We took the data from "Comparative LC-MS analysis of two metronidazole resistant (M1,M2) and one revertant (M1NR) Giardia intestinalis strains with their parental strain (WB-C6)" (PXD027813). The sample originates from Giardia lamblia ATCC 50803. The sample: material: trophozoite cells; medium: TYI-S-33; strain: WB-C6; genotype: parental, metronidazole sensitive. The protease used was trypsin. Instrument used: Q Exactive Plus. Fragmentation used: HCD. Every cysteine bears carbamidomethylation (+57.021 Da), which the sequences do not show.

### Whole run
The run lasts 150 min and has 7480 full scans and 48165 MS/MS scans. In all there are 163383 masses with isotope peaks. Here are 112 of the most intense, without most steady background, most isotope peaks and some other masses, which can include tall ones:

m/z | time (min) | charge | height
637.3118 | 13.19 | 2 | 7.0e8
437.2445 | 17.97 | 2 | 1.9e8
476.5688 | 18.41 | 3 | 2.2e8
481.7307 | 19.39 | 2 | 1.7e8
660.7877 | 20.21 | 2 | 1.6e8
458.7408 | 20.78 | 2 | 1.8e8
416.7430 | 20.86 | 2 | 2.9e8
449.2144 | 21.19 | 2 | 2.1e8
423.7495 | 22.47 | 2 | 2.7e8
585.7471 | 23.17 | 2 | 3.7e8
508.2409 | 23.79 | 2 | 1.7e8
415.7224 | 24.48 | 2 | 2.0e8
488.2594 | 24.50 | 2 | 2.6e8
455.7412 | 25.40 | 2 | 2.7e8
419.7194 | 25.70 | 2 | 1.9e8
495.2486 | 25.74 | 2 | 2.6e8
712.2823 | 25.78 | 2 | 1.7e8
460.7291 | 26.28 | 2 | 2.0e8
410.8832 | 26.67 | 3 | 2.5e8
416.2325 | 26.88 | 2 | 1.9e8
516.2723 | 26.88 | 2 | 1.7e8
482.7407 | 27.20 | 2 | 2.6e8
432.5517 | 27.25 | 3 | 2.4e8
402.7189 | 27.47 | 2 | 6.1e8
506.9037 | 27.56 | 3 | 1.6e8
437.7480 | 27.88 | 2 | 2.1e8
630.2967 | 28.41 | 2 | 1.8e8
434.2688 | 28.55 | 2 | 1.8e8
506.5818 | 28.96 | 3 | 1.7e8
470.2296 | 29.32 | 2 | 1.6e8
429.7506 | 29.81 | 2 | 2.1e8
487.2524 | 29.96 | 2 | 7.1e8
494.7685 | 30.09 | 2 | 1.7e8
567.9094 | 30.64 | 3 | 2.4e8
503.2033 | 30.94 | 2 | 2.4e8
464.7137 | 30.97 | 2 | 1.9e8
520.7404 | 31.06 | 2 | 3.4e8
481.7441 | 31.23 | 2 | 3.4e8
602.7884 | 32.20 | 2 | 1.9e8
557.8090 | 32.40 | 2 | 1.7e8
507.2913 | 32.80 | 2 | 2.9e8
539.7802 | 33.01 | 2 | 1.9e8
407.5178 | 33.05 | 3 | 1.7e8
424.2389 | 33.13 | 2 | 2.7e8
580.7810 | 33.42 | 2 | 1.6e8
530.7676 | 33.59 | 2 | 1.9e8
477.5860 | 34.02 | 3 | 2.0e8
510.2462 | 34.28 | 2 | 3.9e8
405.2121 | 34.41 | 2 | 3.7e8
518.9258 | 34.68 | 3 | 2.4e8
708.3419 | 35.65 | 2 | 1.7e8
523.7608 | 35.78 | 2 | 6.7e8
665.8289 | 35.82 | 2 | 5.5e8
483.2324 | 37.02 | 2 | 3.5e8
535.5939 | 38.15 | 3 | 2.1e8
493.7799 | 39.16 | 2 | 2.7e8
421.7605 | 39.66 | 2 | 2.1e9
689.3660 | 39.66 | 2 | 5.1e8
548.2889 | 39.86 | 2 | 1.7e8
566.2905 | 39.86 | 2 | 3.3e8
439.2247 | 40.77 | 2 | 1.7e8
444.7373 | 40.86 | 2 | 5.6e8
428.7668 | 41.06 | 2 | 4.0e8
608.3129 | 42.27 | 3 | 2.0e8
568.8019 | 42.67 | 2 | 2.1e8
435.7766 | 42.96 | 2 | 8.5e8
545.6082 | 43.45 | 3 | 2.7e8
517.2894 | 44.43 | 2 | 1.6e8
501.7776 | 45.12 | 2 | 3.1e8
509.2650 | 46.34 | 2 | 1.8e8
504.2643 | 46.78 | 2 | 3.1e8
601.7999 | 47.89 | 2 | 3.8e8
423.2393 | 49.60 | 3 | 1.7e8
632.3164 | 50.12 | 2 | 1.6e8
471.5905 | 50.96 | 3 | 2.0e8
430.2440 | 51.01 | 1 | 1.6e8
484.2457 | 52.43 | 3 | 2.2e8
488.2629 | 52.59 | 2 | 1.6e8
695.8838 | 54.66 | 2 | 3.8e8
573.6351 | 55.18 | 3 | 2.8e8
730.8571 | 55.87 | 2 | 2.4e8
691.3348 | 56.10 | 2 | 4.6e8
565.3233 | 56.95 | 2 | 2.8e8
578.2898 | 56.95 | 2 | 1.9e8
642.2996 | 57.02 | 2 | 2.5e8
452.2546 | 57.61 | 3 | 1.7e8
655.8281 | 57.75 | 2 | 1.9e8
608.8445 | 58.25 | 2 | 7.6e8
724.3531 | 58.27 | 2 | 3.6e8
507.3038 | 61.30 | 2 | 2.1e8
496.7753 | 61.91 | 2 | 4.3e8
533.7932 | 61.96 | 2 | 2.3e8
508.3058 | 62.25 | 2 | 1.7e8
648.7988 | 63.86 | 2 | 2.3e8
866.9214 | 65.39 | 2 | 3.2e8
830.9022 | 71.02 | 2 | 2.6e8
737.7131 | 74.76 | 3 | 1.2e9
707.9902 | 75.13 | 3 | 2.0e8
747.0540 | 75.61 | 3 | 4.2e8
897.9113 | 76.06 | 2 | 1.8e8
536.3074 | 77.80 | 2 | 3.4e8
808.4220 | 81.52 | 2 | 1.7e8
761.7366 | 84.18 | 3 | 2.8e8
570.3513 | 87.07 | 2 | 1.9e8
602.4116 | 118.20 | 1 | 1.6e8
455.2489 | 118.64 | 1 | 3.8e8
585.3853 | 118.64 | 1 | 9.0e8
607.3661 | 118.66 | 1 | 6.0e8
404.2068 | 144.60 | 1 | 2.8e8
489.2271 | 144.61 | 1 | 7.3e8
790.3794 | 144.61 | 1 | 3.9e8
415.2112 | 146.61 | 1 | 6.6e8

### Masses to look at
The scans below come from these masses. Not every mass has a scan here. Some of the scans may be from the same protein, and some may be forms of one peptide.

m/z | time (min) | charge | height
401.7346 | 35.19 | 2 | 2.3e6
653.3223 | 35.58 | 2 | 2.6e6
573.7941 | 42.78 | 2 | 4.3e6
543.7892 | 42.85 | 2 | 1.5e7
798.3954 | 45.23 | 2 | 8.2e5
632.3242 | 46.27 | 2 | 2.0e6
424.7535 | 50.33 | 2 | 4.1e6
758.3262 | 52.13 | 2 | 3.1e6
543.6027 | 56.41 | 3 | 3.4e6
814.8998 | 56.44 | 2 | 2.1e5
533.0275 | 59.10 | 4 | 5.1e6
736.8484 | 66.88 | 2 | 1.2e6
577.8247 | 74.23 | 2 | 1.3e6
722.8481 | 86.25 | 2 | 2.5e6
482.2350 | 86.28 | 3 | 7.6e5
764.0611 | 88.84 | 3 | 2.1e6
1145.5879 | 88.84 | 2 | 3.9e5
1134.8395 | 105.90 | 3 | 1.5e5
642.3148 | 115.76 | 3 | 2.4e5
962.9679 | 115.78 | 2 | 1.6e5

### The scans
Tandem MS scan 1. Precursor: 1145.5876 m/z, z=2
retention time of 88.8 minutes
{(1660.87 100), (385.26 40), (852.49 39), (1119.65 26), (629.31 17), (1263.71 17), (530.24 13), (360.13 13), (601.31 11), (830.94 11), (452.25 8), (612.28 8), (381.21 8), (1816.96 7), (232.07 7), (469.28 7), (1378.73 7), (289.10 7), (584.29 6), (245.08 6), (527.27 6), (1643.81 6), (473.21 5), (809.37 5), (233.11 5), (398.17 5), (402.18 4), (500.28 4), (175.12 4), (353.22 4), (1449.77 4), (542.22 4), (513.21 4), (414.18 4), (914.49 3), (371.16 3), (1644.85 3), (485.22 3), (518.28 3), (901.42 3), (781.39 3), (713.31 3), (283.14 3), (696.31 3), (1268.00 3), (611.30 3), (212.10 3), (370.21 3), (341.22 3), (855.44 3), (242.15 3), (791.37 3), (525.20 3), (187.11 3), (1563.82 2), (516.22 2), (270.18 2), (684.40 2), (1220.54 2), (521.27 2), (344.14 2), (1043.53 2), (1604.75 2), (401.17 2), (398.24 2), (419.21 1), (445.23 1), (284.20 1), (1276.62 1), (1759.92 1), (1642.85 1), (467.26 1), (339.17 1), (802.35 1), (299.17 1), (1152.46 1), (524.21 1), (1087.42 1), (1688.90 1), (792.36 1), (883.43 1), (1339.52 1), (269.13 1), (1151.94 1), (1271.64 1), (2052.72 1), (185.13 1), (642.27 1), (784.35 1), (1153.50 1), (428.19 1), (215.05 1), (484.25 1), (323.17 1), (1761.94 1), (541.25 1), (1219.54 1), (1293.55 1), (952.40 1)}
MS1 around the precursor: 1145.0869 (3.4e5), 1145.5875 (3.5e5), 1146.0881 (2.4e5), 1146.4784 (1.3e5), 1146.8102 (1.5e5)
Top hit: ACQLGVPNADGSPGIPAALDPIR selected as M+1 (prob. 99%)
Source protein: Clathrin heavy chain (GL50803_00102108, A8B515)
Peak annotations:
y1+ 175.12
internal-AL 185.13
internal-PN 212.10
b2+ 232.07
internal-QL 242.15
internal-LGV 270.18
internal-PNA 283.14
internal-CQ 289.10
internal-QLG 299.17
internal-IPAA 353.22
b3+ 360.13
y3+ 385.26
internal-PNAD 398.17
internal-QLGV 398.24
internal-CQL 402.18
y4+ 500.28
b5-NH3+ 513.21
b5+ 530.24
internal-PNADGS 542.22
a6+ 601.31
b6-H2O+ 611.30
b6-NH3+ 612.28
b6+ 629.31
y6+ 684.40
y17++ 830.94
y8+ 852.49
y11+ 1119.65
b12-NH3+ 1153.50
y13+ 1263.71
y14+ 1378.73
y15+ 1449.77
y16+ 1563.82
y17-H2O+ 1642.85
y17+ 1660.87
y18+ 1759.92
y19+ 1816.96

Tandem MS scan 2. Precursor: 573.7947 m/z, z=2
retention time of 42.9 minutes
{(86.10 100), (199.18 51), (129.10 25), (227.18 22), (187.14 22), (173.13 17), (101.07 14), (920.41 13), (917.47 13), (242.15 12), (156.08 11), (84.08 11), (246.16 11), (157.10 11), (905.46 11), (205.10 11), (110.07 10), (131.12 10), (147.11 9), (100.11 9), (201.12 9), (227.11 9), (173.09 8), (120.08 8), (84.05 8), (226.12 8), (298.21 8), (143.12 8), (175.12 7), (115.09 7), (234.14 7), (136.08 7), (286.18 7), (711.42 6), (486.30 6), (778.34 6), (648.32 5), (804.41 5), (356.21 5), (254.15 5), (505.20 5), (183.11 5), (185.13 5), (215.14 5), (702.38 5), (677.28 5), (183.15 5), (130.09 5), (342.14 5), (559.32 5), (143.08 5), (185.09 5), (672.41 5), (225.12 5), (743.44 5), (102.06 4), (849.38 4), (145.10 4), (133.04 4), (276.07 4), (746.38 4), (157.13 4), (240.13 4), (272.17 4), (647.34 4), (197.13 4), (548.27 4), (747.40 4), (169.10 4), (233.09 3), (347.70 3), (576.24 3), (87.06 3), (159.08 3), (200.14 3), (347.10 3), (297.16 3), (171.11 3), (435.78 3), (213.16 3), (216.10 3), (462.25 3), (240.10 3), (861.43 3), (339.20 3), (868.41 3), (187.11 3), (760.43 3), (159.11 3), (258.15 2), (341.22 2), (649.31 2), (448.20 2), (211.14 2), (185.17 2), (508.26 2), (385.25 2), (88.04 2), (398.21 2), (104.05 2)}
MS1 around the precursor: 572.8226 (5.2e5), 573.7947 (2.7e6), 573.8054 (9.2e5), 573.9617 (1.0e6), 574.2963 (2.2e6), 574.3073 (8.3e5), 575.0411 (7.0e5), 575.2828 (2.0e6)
Top hit: LIAATTAYDAH (prob. 99%)
Source protein: Clathrin heavy chain (GL50803_00102108, A8B515)
Peak annotations:
L/I immonium 86.10
D immonium 88.04
H immonium 110.07
Y immonium 136.08
y1+ 156.08
a2+ 199.18
y2+ 227.11
b2+ 227.18
b3+ 298.21
y3+ 342.14
y4+ 505.20
y5+ 576.24
y6+ 677.28
y7+ 778.34
y8+ 849.38
y9+ 920.41

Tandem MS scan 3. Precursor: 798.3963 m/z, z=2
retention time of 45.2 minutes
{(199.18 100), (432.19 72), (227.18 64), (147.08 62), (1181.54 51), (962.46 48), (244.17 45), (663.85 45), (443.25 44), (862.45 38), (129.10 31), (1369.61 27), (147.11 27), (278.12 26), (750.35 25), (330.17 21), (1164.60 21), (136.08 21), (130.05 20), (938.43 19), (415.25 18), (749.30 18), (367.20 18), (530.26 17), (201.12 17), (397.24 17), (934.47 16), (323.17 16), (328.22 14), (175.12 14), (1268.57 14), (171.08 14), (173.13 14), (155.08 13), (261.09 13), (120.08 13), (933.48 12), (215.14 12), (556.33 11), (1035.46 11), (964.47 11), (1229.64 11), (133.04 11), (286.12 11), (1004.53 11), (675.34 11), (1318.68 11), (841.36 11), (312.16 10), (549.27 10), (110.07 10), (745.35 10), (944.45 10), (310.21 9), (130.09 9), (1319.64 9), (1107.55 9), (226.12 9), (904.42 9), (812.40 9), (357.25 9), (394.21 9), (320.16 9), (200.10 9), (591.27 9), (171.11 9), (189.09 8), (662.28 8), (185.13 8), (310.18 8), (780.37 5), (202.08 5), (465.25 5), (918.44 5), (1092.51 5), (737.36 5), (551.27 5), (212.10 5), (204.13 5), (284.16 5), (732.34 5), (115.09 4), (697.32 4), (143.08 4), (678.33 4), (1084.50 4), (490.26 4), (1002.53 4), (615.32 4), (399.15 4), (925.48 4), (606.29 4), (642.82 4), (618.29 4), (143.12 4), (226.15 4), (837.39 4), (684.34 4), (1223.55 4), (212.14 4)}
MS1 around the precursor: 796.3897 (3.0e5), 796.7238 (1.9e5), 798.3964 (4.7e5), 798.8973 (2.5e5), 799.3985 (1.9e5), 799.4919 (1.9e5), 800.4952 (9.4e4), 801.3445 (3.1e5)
Top hit: IITSPGSVHASNPGMQ (prob. 99%)
Source protein: Clathrin heavy chain (GL50803_00102108, A8B515)
Peak annotations:
H immonium 110.07
y1-NH3+ 130.05
y1+ 147.08
a2+ 199.18
b2+ 227.18
y2-NH3+ 261.09
y2+ 278.12
internal-PGM 286.12
b3-H2O+ 310.21
b3+ 328.22
b4-H2O+ 397.24
b4+ 415.25
y4+ 432.19
y12++ 591.27
y8+ 841.36
b12+ 1164.60
y12+ 1181.54
y13+ 1268.57
b14+ 1318.68
y14+ 1369.61

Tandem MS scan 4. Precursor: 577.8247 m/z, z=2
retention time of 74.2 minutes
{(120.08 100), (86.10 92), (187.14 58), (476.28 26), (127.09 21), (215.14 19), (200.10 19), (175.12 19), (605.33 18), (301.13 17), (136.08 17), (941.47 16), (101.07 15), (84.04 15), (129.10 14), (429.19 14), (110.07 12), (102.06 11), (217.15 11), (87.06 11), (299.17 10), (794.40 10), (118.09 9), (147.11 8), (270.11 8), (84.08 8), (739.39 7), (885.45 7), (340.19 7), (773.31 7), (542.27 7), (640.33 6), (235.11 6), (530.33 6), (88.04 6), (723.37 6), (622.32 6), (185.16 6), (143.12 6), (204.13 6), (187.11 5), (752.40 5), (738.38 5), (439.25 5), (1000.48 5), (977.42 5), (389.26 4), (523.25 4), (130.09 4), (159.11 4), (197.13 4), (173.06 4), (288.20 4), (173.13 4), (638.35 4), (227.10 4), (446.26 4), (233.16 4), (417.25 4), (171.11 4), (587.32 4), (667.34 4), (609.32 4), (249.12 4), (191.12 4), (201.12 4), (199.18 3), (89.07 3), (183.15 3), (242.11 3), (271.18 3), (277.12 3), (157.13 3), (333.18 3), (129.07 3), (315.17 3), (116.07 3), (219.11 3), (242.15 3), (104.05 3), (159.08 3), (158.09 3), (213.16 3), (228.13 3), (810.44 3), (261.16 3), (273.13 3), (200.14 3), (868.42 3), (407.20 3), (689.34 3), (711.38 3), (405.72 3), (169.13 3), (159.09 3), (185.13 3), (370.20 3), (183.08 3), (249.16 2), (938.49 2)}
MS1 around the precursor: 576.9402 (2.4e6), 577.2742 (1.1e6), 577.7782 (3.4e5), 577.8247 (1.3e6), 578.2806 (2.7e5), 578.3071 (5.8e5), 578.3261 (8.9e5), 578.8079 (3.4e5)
Top hit: VSNPELVAQVV (prob. 75%)
Source protein: Clathrin heavy chain (GL50803_00102108, A8B515), if the peptide is right
Peak annotations:
E-H2O immonium 84.04
L/I immonium 86.10
N immonium 87.06
Q immonium 101.07
E immonium 102.06
y1+ 118.09
a2+ 159.11
b2+ 187.11
y2+ 217.15
b6-H2O+ 622.32
b6+ 640.33
b7+ 739.39
b8+ 810.44
b9+ 938.49

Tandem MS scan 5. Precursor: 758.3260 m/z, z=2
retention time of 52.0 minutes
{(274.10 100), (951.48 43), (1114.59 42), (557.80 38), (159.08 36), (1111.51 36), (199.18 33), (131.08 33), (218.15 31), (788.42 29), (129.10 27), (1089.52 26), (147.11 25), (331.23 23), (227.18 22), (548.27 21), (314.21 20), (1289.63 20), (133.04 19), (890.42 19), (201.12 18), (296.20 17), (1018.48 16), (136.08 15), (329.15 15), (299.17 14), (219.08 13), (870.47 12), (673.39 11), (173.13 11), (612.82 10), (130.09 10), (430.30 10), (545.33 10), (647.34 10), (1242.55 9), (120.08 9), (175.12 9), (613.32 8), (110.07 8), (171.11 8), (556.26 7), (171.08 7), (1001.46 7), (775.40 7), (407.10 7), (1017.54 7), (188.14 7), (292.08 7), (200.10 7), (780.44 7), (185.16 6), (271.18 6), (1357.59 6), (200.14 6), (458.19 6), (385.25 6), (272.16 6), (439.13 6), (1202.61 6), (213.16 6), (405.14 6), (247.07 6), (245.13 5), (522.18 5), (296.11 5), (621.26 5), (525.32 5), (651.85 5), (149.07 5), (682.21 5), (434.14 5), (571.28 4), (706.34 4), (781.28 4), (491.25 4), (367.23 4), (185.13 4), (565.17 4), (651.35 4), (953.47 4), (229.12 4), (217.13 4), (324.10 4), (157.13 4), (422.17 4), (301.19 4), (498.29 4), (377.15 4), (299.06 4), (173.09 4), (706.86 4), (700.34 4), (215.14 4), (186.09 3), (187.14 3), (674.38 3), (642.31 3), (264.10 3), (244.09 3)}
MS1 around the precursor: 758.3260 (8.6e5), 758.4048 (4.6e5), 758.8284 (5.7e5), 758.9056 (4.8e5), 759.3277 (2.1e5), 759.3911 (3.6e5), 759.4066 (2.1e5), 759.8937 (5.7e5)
Top hit: SADMCYDQDVIAK (prob. 99%)
Source protein: Clathrin heavy chain (GL50803_00102108, A8B515)
Peak annotations:
y1-H2O+ 129.10
y1-NH3+ 130.09
a2+ 131.08
C(cam) immonium 133.04
Y immonium 136.08
y1+ 147.11
internal-IA-CO 157.13
b2+ 159.08
internal-IA 185.13
internal-VI-CO 185.16
y2-H2O+ 200.14
y2-NH3+ 201.12
internal-VI 213.16
y2+ 218.15
internal-DM-CO 219.08
internal-DQ 244.09
internal-DM 247.07
b3+ 274.10
internal-MC 292.08
internal-CY-CO 296.11
y3-NH3+ 314.21
internal-CY 324.10
y3+ 331.23
a4+ 377.15
b4+ 405.14
internal-DMC 407.10
y4+ 430.30
internal-CYD 439.13
internal-DQDV 458.19
internal-YDQD 522.18
y5+ 545.33
y9++ 556.26
b5+ 565.17
y6+ 673.39
y7+ 788.42
y8+ 951.48
y9+ 1111.51
y10+ 1242.55
y11+ 1357.59

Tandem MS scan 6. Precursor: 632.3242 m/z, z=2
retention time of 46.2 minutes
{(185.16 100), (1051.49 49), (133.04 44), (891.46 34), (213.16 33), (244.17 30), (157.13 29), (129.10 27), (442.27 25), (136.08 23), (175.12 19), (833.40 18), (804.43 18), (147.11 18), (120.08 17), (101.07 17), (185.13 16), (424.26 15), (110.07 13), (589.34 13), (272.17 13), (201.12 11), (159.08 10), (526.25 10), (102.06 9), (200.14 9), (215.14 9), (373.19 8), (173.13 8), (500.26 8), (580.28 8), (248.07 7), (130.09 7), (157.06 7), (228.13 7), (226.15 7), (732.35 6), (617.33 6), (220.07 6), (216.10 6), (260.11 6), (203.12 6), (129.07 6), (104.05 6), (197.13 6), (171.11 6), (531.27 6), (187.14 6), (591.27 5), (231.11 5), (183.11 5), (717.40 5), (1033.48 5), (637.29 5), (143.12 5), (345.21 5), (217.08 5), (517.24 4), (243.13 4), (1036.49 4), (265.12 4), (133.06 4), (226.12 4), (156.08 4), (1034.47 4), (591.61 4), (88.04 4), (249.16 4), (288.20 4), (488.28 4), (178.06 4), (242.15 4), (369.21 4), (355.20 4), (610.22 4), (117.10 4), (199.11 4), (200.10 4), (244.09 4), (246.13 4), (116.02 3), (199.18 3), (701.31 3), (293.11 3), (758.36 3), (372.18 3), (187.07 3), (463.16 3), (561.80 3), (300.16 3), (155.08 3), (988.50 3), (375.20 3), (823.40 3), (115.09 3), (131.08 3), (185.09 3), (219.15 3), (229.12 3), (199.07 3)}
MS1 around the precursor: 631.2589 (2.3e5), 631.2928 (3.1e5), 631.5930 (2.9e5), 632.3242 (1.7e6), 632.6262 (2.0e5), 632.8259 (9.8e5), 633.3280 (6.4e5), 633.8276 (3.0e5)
Top hit: LVCSSQFPTPK (prob. 99%)
Source protein: Clathrin heavy chain (GL50803_00102108, A8B515)
Peak annotations:
Q immonium 101.07
F immonium 120.08
y1-H2O+ 129.10
y1-NH3+ 130.09
C(cam) immonium 133.04
y1+ 147.11
internal-PT-CO 171.11
a2+ 185.16
internal-PT 199.11
b2+ 213.16
internal-SQ 216.10
internal-CS-CO 220.07
y2-H2O+ 226.15
y2+ 244.17
internal-CS 248.07
internal-VC 260.11
y3+ 345.21
b3+ 373.19
y4-H2O+ 424.26
y4+ 442.27
internal-CSSQ 463.16
y9-H2O++ 517.24
y9++ 526.25
y5+ 589.34
y6+ 717.40
y7+ 804.43
y8+ 891.46
y9-H2O+ 1033.48
y9-NH3+ 1034.47
y9+ 1051.49

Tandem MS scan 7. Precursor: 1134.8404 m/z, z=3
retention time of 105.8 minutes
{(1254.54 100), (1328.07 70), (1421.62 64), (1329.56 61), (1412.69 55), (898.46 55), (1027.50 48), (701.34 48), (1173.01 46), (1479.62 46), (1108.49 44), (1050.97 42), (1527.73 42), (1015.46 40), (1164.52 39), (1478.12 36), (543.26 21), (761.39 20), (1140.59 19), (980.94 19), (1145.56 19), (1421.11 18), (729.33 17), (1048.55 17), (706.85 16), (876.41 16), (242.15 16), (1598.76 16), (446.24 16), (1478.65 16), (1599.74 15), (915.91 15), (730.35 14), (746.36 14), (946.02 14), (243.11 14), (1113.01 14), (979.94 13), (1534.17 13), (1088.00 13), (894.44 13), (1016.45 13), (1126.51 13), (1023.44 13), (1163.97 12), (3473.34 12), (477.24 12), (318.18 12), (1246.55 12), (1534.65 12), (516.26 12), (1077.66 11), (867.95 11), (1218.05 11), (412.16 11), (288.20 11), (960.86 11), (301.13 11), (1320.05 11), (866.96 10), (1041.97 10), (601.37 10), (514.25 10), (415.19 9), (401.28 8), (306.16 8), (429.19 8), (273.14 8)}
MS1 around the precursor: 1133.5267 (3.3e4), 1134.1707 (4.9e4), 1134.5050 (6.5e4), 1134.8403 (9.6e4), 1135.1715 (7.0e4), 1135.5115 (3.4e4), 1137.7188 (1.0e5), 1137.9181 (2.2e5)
Top hit: FGLQNWFYEDAAECAADSGQIEHCEALLR selected as M+2 (prob. 99%)
Source protein: Clathrin heavy chain (GL50803_00102108, A8B515)
Peak annotations:
internal-LQ 242.15
internal-QN 243.11
y2+ 288.20
internal-NW 301.13
b3+ 318.18
y3+ 401.28
b4+ 446.24
y8++ 514.25
b5-NH3+ 543.26
y5+ 601.37
y12++ 706.85
b6-NH3+ 729.33
b6+ 746.36
y6+ 761.39
b7-NH3+ 876.41
y7+ 898.46
y17++ 979.94
y18++ 1015.46
y8+ 1027.50
y19-H2O++ 1041.97
y19++ 1050.97
y20++ 1108.49
y9+ 1140.59
y21++ 1173.01
y22++ 1254.54
y23++ 1328.07
y12+ 1412.69
y24++ 1421.11
y24++ isotope 1421.62
y25++ 1478.12
y13+ 1527.73
y14+ 1598.76

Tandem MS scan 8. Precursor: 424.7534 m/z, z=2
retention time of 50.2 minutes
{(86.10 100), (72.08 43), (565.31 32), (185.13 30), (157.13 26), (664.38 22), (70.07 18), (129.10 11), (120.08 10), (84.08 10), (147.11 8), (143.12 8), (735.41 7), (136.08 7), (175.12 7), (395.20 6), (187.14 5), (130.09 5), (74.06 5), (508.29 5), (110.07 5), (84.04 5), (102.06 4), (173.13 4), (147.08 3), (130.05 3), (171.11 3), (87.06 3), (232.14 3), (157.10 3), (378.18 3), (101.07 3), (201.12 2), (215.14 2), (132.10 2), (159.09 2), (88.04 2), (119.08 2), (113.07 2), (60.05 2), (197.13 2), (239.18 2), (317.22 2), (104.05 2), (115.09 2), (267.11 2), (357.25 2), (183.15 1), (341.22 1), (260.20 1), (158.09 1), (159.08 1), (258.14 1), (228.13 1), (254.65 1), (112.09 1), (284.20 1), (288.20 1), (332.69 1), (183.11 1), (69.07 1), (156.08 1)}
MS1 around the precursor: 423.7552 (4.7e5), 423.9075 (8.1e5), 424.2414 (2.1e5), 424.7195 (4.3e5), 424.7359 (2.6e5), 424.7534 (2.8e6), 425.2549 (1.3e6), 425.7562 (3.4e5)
Top hit: LAVGLYGR (prob. 99%)
Source protein: Clathrin heavy chain (GL50803_00102108, A8B515)
Peak annotations:
V immonium 72.08
L/I immonium 86.10
R-NH3 immonium 112.09
internal-VG-CO 129.10
Y immonium 136.08
internal-AV-CO 143.12
internal-VG 157.10
a2+ 157.13
y1-NH3+ 158.09
internal-AV 171.11
y1+ 175.12
b2+ 185.13
internal-AVG 228.13
y2+ 232.14
y4++ 254.65
b3+ 284.20
y6++ 332.69
b4+ 341.22
y3-NH3+ 378.18
y3+ 395.20
y4+ 508.29
y5+ 565.31
y6+ 664.38
y7+ 735.41

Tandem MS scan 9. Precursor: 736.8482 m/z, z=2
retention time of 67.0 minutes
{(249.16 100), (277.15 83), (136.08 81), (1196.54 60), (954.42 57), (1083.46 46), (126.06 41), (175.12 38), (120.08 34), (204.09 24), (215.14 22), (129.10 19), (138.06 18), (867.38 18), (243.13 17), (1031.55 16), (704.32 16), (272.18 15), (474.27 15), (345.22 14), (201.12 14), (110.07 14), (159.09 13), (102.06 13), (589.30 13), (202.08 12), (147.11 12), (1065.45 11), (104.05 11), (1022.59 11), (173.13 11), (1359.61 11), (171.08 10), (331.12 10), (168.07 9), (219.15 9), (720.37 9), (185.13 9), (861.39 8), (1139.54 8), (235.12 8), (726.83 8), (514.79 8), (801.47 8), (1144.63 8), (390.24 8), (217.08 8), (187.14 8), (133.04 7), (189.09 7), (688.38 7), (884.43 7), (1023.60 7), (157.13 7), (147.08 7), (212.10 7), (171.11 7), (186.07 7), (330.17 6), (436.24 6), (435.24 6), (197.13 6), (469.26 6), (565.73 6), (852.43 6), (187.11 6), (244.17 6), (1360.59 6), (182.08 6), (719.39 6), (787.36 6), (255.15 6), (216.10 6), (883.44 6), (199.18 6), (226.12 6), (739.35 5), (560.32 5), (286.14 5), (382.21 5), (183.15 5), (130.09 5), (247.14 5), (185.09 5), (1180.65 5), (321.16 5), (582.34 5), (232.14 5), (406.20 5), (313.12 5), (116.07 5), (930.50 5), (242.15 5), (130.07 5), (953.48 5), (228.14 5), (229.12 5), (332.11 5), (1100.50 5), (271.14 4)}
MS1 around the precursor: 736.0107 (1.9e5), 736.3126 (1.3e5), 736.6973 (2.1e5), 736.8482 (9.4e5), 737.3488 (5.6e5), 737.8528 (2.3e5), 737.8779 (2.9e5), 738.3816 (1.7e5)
Top hit: IYLESYDDEGLR (prob. 99%)
Source protein: Clathrin heavy chain (GL50803_00102108, A8B515)
Peak annotations:
E immonium 102.06
Y immonium 136.08
internal-GL 171.11
y1+ 175.12
internal-ES-CO 189.09
internal-LE-CO 215.14
internal-ES 217.08
internal-LE 243.13
a2+ 249.16
b2+ 277.15
internal-LES 330.17
y3+ 345.22
b3+ 390.24
internal-YLE 406.20
y4+ 474.27
y5+ 589.30
y6+ 704.32
y7+ 867.38
y8+ 954.42
y9-H2O+ 1065.45
y9+ 1083.46
y10+ 1196.54
y11+ 1359.61

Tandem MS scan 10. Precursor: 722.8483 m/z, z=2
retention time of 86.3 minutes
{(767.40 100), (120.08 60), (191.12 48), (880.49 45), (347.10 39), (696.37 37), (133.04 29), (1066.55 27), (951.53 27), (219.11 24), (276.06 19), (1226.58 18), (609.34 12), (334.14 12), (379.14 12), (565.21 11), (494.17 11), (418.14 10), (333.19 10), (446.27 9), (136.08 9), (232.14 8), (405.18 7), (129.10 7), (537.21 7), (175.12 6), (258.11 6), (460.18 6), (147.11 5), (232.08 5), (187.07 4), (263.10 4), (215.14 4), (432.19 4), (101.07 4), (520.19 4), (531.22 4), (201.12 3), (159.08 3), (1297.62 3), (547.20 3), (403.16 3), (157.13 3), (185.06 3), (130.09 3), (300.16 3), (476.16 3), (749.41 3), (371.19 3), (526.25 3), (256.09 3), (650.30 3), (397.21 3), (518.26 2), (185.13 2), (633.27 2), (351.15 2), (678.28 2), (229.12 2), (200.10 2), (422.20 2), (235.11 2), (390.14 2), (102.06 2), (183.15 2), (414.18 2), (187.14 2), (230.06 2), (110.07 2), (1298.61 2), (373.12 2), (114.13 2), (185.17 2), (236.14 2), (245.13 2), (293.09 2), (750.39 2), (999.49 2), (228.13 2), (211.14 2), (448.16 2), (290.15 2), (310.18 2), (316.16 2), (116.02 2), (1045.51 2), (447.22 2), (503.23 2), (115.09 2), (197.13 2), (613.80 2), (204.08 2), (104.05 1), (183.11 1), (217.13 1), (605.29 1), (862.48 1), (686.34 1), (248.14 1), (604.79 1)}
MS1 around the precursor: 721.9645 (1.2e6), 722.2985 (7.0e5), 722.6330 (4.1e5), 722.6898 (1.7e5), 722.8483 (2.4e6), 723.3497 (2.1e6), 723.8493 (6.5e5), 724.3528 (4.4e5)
Top hit: FACDAIASYLTGR (prob. 99%)
Source protein: Clathrin heavy chain (GL50803_00102108, A8B515)
Peak annotations:
F immonium 120.08
C(cam) immonium 133.04
Y immonium 136.08
internal-AI-CO 157.13
internal-AS 159.08
y1+ 175.12
internal-AI 185.13
internal-DA 187.07
internal-LT-CO 187.14
a2+ 191.12
internal-LT-H2O 197.13
internal-AC-CO 204.08
internal-LT 215.14
b2+ 219.11
internal-AC 232.08
y2+ 232.14
internal-CD 276.06
y3-NH3+ 316.16
y3+ 333.19
internal-ACD 347.10
a3+ 351.15
internal-DAIA 371.19
b3+ 379.14
internal-ACDA 418.14
y4+ 446.27
internal-CDAI 460.18
b4-H2O+ 476.16
b4+ 494.17
a5+ 537.21
b5-H2O+ 547.20
b5+ 565.21
y11-H2O++ 604.79
y11-NH3++ 605.29
y5+ 609.34
y11++ 613.80
y6+ 696.37
y7+ 767.40
y8-H2O+ 862.48
y8+ 880.49
y9+ 951.53
y10+ 1066.55
y11+ 1226.58
y12+ 1297.62

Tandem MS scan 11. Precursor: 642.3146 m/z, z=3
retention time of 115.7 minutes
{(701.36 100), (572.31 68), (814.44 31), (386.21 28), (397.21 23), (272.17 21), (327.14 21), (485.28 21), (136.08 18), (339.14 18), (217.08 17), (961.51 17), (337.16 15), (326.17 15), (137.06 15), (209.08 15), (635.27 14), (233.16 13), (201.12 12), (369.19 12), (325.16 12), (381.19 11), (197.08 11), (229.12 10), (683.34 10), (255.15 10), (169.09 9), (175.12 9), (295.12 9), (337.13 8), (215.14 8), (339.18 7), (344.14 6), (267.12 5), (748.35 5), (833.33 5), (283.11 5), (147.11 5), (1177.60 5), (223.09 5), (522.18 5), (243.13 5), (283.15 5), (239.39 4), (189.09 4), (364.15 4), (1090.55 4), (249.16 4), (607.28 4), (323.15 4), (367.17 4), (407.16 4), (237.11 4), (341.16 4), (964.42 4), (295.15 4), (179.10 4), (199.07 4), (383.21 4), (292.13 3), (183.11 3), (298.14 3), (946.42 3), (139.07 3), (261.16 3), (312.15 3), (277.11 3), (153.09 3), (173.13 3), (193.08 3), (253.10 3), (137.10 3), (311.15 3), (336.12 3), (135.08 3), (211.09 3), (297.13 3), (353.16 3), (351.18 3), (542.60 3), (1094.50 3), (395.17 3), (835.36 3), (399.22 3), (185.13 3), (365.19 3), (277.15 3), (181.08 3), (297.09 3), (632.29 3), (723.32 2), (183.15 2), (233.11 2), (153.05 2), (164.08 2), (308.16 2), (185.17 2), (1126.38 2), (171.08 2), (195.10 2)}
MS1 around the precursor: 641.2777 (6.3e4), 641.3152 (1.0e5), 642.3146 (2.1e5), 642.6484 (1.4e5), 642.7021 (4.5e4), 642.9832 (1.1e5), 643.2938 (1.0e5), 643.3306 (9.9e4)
Top hit: LDDYGALSEFLESVNPR (prob. 99%)
Source protein: Clathrin heavy chain (GL50803_00102108, A8B515)
Peak annotations:
Y immonium 136.08
y1+ 175.12
internal-AL 185.13
internal-SE-CO 189.09
internal-SE-H2O 199.07
a2+ 201.12
internal-LE-CO 215.14
internal-SE 217.08
b2+ 229.12
internal-FL-CO 233.16
internal-LE 243.13
y2-NH3+ 255.15
internal-FL 261.16
y2+ 272.17
internal-YGA 292.13
internal-DYG 336.12
b3+ 344.14
internal-SEF 364.15
y3-NH3+ 369.19
y3+ 386.21
internal-DYGA 407.16
y4+ 485.28
y5+ 572.31
a6+ 607.28
b6+ 635.27
y6-H2O+ 683.34
y6+ 701.36
b7+ 748.35
y7+ 814.44
b9-H2O+ 946.42
y8+ 961.51
b9+ 964.42
y9+ 1090.55

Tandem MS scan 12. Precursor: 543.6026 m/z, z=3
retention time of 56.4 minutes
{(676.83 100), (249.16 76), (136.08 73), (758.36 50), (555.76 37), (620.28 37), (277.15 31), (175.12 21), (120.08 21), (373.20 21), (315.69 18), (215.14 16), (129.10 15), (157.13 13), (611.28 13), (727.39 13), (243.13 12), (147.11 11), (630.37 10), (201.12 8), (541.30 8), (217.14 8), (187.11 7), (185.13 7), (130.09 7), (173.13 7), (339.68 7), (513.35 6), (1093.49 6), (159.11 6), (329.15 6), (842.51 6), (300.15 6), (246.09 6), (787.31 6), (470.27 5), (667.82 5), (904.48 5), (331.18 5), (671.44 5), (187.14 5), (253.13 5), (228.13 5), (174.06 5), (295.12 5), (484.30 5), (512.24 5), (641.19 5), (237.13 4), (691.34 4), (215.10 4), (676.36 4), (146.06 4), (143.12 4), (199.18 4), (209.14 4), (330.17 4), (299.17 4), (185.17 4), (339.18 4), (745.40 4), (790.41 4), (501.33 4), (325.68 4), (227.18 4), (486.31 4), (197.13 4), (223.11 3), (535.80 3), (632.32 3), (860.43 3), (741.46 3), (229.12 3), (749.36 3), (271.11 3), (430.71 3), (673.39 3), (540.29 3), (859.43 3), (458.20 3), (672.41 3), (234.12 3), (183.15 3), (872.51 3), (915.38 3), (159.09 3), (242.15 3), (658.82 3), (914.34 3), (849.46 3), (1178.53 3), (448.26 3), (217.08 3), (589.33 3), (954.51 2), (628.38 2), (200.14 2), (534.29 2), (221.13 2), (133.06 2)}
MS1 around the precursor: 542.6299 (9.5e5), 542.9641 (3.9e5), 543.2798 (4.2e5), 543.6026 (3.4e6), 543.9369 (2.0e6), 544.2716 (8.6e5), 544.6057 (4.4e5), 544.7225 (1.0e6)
Compared with scan 9, the neutral mass is about 156.10 Da heavier. Shared peaks include that scan's b2+ and y1+. Shifted by that mass: scan 9's y3+ to 501.33 (y4+ here), y4+ to 630.37 (y5+ here), y5+ to 745.40 (y6+ here), y6+ to 860.43 (y7+ here).
Top hit: IYLESYDDEGLRR (prob. 99%)
Source protein: Clathrin heavy chain (GL50803_00102108, A8B515)
Peak annotations:
Y immonium 136.08
y1+ 175.12
internal-LE-CO 215.14
internal-ES 217.08
internal-LE 243.13
a2+ 249.16
b2+ 277.15
internal-EGL 300.15
y5++ 315.69
internal-LES 330.17
y6++ 373.20
y7++ 430.71
y4-NH3+ 484.30
y4+ 501.33
y8++ 512.24
y9++ 555.76
y10-H2O++ 611.28
y10++ 620.28
y5+ 630.37
y11-H2O++ 667.82
y11++ 676.83
y6-H2O+ 727.39
y6+ 745.40
y12-H2O++ 749.36
y12++ 758.36
y7+ 860.43
y9-NH3+ 1093.49

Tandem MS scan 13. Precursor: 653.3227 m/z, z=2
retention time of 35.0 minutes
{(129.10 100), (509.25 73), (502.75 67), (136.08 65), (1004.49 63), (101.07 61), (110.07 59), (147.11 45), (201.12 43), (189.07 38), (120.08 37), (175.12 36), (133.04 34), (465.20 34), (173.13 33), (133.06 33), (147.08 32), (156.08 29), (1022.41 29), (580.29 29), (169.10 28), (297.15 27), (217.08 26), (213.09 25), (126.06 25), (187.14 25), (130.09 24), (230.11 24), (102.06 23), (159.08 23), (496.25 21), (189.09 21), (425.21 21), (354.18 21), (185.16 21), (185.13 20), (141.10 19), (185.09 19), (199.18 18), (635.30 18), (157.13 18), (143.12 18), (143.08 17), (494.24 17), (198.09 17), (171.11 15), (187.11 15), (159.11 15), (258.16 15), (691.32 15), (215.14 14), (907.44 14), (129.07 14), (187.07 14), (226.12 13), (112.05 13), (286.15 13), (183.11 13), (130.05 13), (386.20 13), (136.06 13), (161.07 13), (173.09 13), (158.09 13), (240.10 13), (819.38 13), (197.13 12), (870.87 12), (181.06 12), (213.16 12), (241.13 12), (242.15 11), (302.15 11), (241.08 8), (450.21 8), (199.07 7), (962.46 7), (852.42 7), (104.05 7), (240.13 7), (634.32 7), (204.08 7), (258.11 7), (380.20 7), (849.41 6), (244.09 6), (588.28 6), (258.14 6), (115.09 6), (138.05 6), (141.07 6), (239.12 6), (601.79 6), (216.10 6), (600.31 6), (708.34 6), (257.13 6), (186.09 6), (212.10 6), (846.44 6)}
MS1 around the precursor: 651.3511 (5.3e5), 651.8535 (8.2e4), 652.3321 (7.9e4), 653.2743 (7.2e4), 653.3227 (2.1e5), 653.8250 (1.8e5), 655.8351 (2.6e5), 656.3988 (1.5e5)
Top hit: GMIPAQQAPQQH (prob. 99%)
Source protein: Clathrin heavy chain (GL50803_00102108, A8B515)
Peak annotations:
Q immonium 101.07
M immonium 104.05
H immonium 110.07
y1+ 156.08
a2+ 161.07
b2+ 189.07
internal-PAQ 297.15
b3+ 302.15
internal-PQQ 354.18
internal-PAQQ 425.21
y9-NH3++ 494.24
internal-PAQQA 496.25
y9++ 502.75
y4+ 509.25
y5+ 580.29
y6-NH3+ 691.32
y6+ 708.34
y8+ 907.44
y9+ 1004.49

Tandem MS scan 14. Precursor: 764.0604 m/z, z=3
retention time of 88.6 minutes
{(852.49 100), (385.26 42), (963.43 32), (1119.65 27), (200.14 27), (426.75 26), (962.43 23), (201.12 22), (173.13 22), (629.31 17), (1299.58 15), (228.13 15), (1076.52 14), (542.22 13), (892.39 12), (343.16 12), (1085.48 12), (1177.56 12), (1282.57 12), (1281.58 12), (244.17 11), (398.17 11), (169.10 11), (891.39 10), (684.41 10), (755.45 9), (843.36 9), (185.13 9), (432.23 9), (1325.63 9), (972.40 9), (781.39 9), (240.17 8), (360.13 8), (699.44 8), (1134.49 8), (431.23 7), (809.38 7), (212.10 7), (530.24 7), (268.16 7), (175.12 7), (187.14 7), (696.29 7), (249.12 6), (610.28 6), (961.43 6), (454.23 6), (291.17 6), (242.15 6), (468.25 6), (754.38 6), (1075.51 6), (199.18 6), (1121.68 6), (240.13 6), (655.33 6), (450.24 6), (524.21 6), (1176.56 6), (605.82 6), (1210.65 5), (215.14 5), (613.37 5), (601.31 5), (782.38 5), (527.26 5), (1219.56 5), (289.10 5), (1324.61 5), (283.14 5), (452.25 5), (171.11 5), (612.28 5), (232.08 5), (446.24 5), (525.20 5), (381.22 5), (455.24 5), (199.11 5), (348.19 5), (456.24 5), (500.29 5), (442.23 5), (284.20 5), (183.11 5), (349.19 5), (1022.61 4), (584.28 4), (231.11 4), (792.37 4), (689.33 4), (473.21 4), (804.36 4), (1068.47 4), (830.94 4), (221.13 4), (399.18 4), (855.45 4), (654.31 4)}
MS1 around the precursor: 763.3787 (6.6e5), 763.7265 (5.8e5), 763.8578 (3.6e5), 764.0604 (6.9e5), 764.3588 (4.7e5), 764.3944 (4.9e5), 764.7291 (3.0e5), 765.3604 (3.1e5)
Top hit: ACQLGVPNADGSPGIPAALDPIR selected as M+1 (prob. 99%)
Source protein: Clathrin heavy chain (GL50803_00102108, A8B515)
Peak annotations:
y1+ 175.12
b2+ 232.08
internal-PAA 240.13
internal-PGI 268.16
internal-PNA 283.14
b3+ 360.13
y3+ 385.26
internal-PNAD 398.17
y8++ 426.75
internal-PAALD 468.25
b4+ 473.21
y4+ 500.29
b5+ 530.24
internal-PNADGS 542.22
a6+ 601.31
b6-NH3+ 612.28
y5+ 613.37
b6+ 629.31
y6+ 684.41
y7+ 755.45
y17++ 830.94
y8+ 852.49
y10+ 1022.61
y11+ 1119.65
b14+ 1324.61

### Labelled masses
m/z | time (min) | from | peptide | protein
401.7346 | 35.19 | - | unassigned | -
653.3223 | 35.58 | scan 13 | GMIPAQQAPQQH | Clathrin heavy chain (A8B515)
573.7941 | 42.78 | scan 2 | LIAATTAYDAH | Clathrin heavy chain (A8B515)
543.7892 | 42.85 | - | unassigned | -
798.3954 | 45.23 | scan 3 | IITSPGSVHASNPGMQ | Clathrin heavy chain (A8B515)
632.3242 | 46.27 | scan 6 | LVCSSQFPTPK | Clathrin heavy chain (A8B515)
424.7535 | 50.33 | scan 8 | LAVGLYGR | Clathrin heavy chain (A8B515)
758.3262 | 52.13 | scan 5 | SADMCYDQDVIAK | Clathrin heavy chain (A8B515)
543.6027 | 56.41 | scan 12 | IYLESYDDEGLRR | Clathrin heavy chain (A8B515)
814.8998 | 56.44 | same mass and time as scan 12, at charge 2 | IYLESYDDEGLRR | Clathrin heavy chain (A8B515)
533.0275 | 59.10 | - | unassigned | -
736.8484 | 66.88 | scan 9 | IYLESYDDEGLR | Clathrin heavy chain (A8B515)
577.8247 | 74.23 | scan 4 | VSNPELVAQVV (uncertain) | Clathrin heavy chain (A8B515), if the peptide is right
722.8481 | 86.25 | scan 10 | FACDAIASYLTGR | Clathrin heavy chain (A8B515)
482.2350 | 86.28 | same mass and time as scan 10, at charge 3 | FACDAIASYLTGR | Clathrin heavy chain (A8B515)
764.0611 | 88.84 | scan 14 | ACQLGVPNADGSPGIPAALDPIR selected as M+1 | Clathrin heavy chain (A8B515)
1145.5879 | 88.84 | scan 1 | ACQLGVPNADGSPGIPAALDPIR selected as M+1 | Clathrin heavy chain (A8B515)
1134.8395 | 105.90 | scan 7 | FGLQNWFYEDAAECAADSGQIEHCEALLR selected as M+2 | Clathrin heavy chain (A8B515)
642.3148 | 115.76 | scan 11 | LDDYGALSEFLESVNPR | Clathrin heavy chain (A8B515)
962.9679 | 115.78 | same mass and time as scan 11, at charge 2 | LDDYGALSEFLESVNPR | Clathrin heavy chain (A8B515)

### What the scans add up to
- Scans 1, 2, 3, 5, 6, 7, 8, 9, 10, 11, 12, 13 and 14: 12 peptides of Clathrin heavy chain (GL50803_00102108, A8B515). These scans cover residues 1164-1179, 1201-1213, 1296-1308, 1376-1392, 1643-1665, 1701-1724, 1742-1749, 1759-1798 and 1860-1871 of its 1871 residues. Scan 4 may belong here too.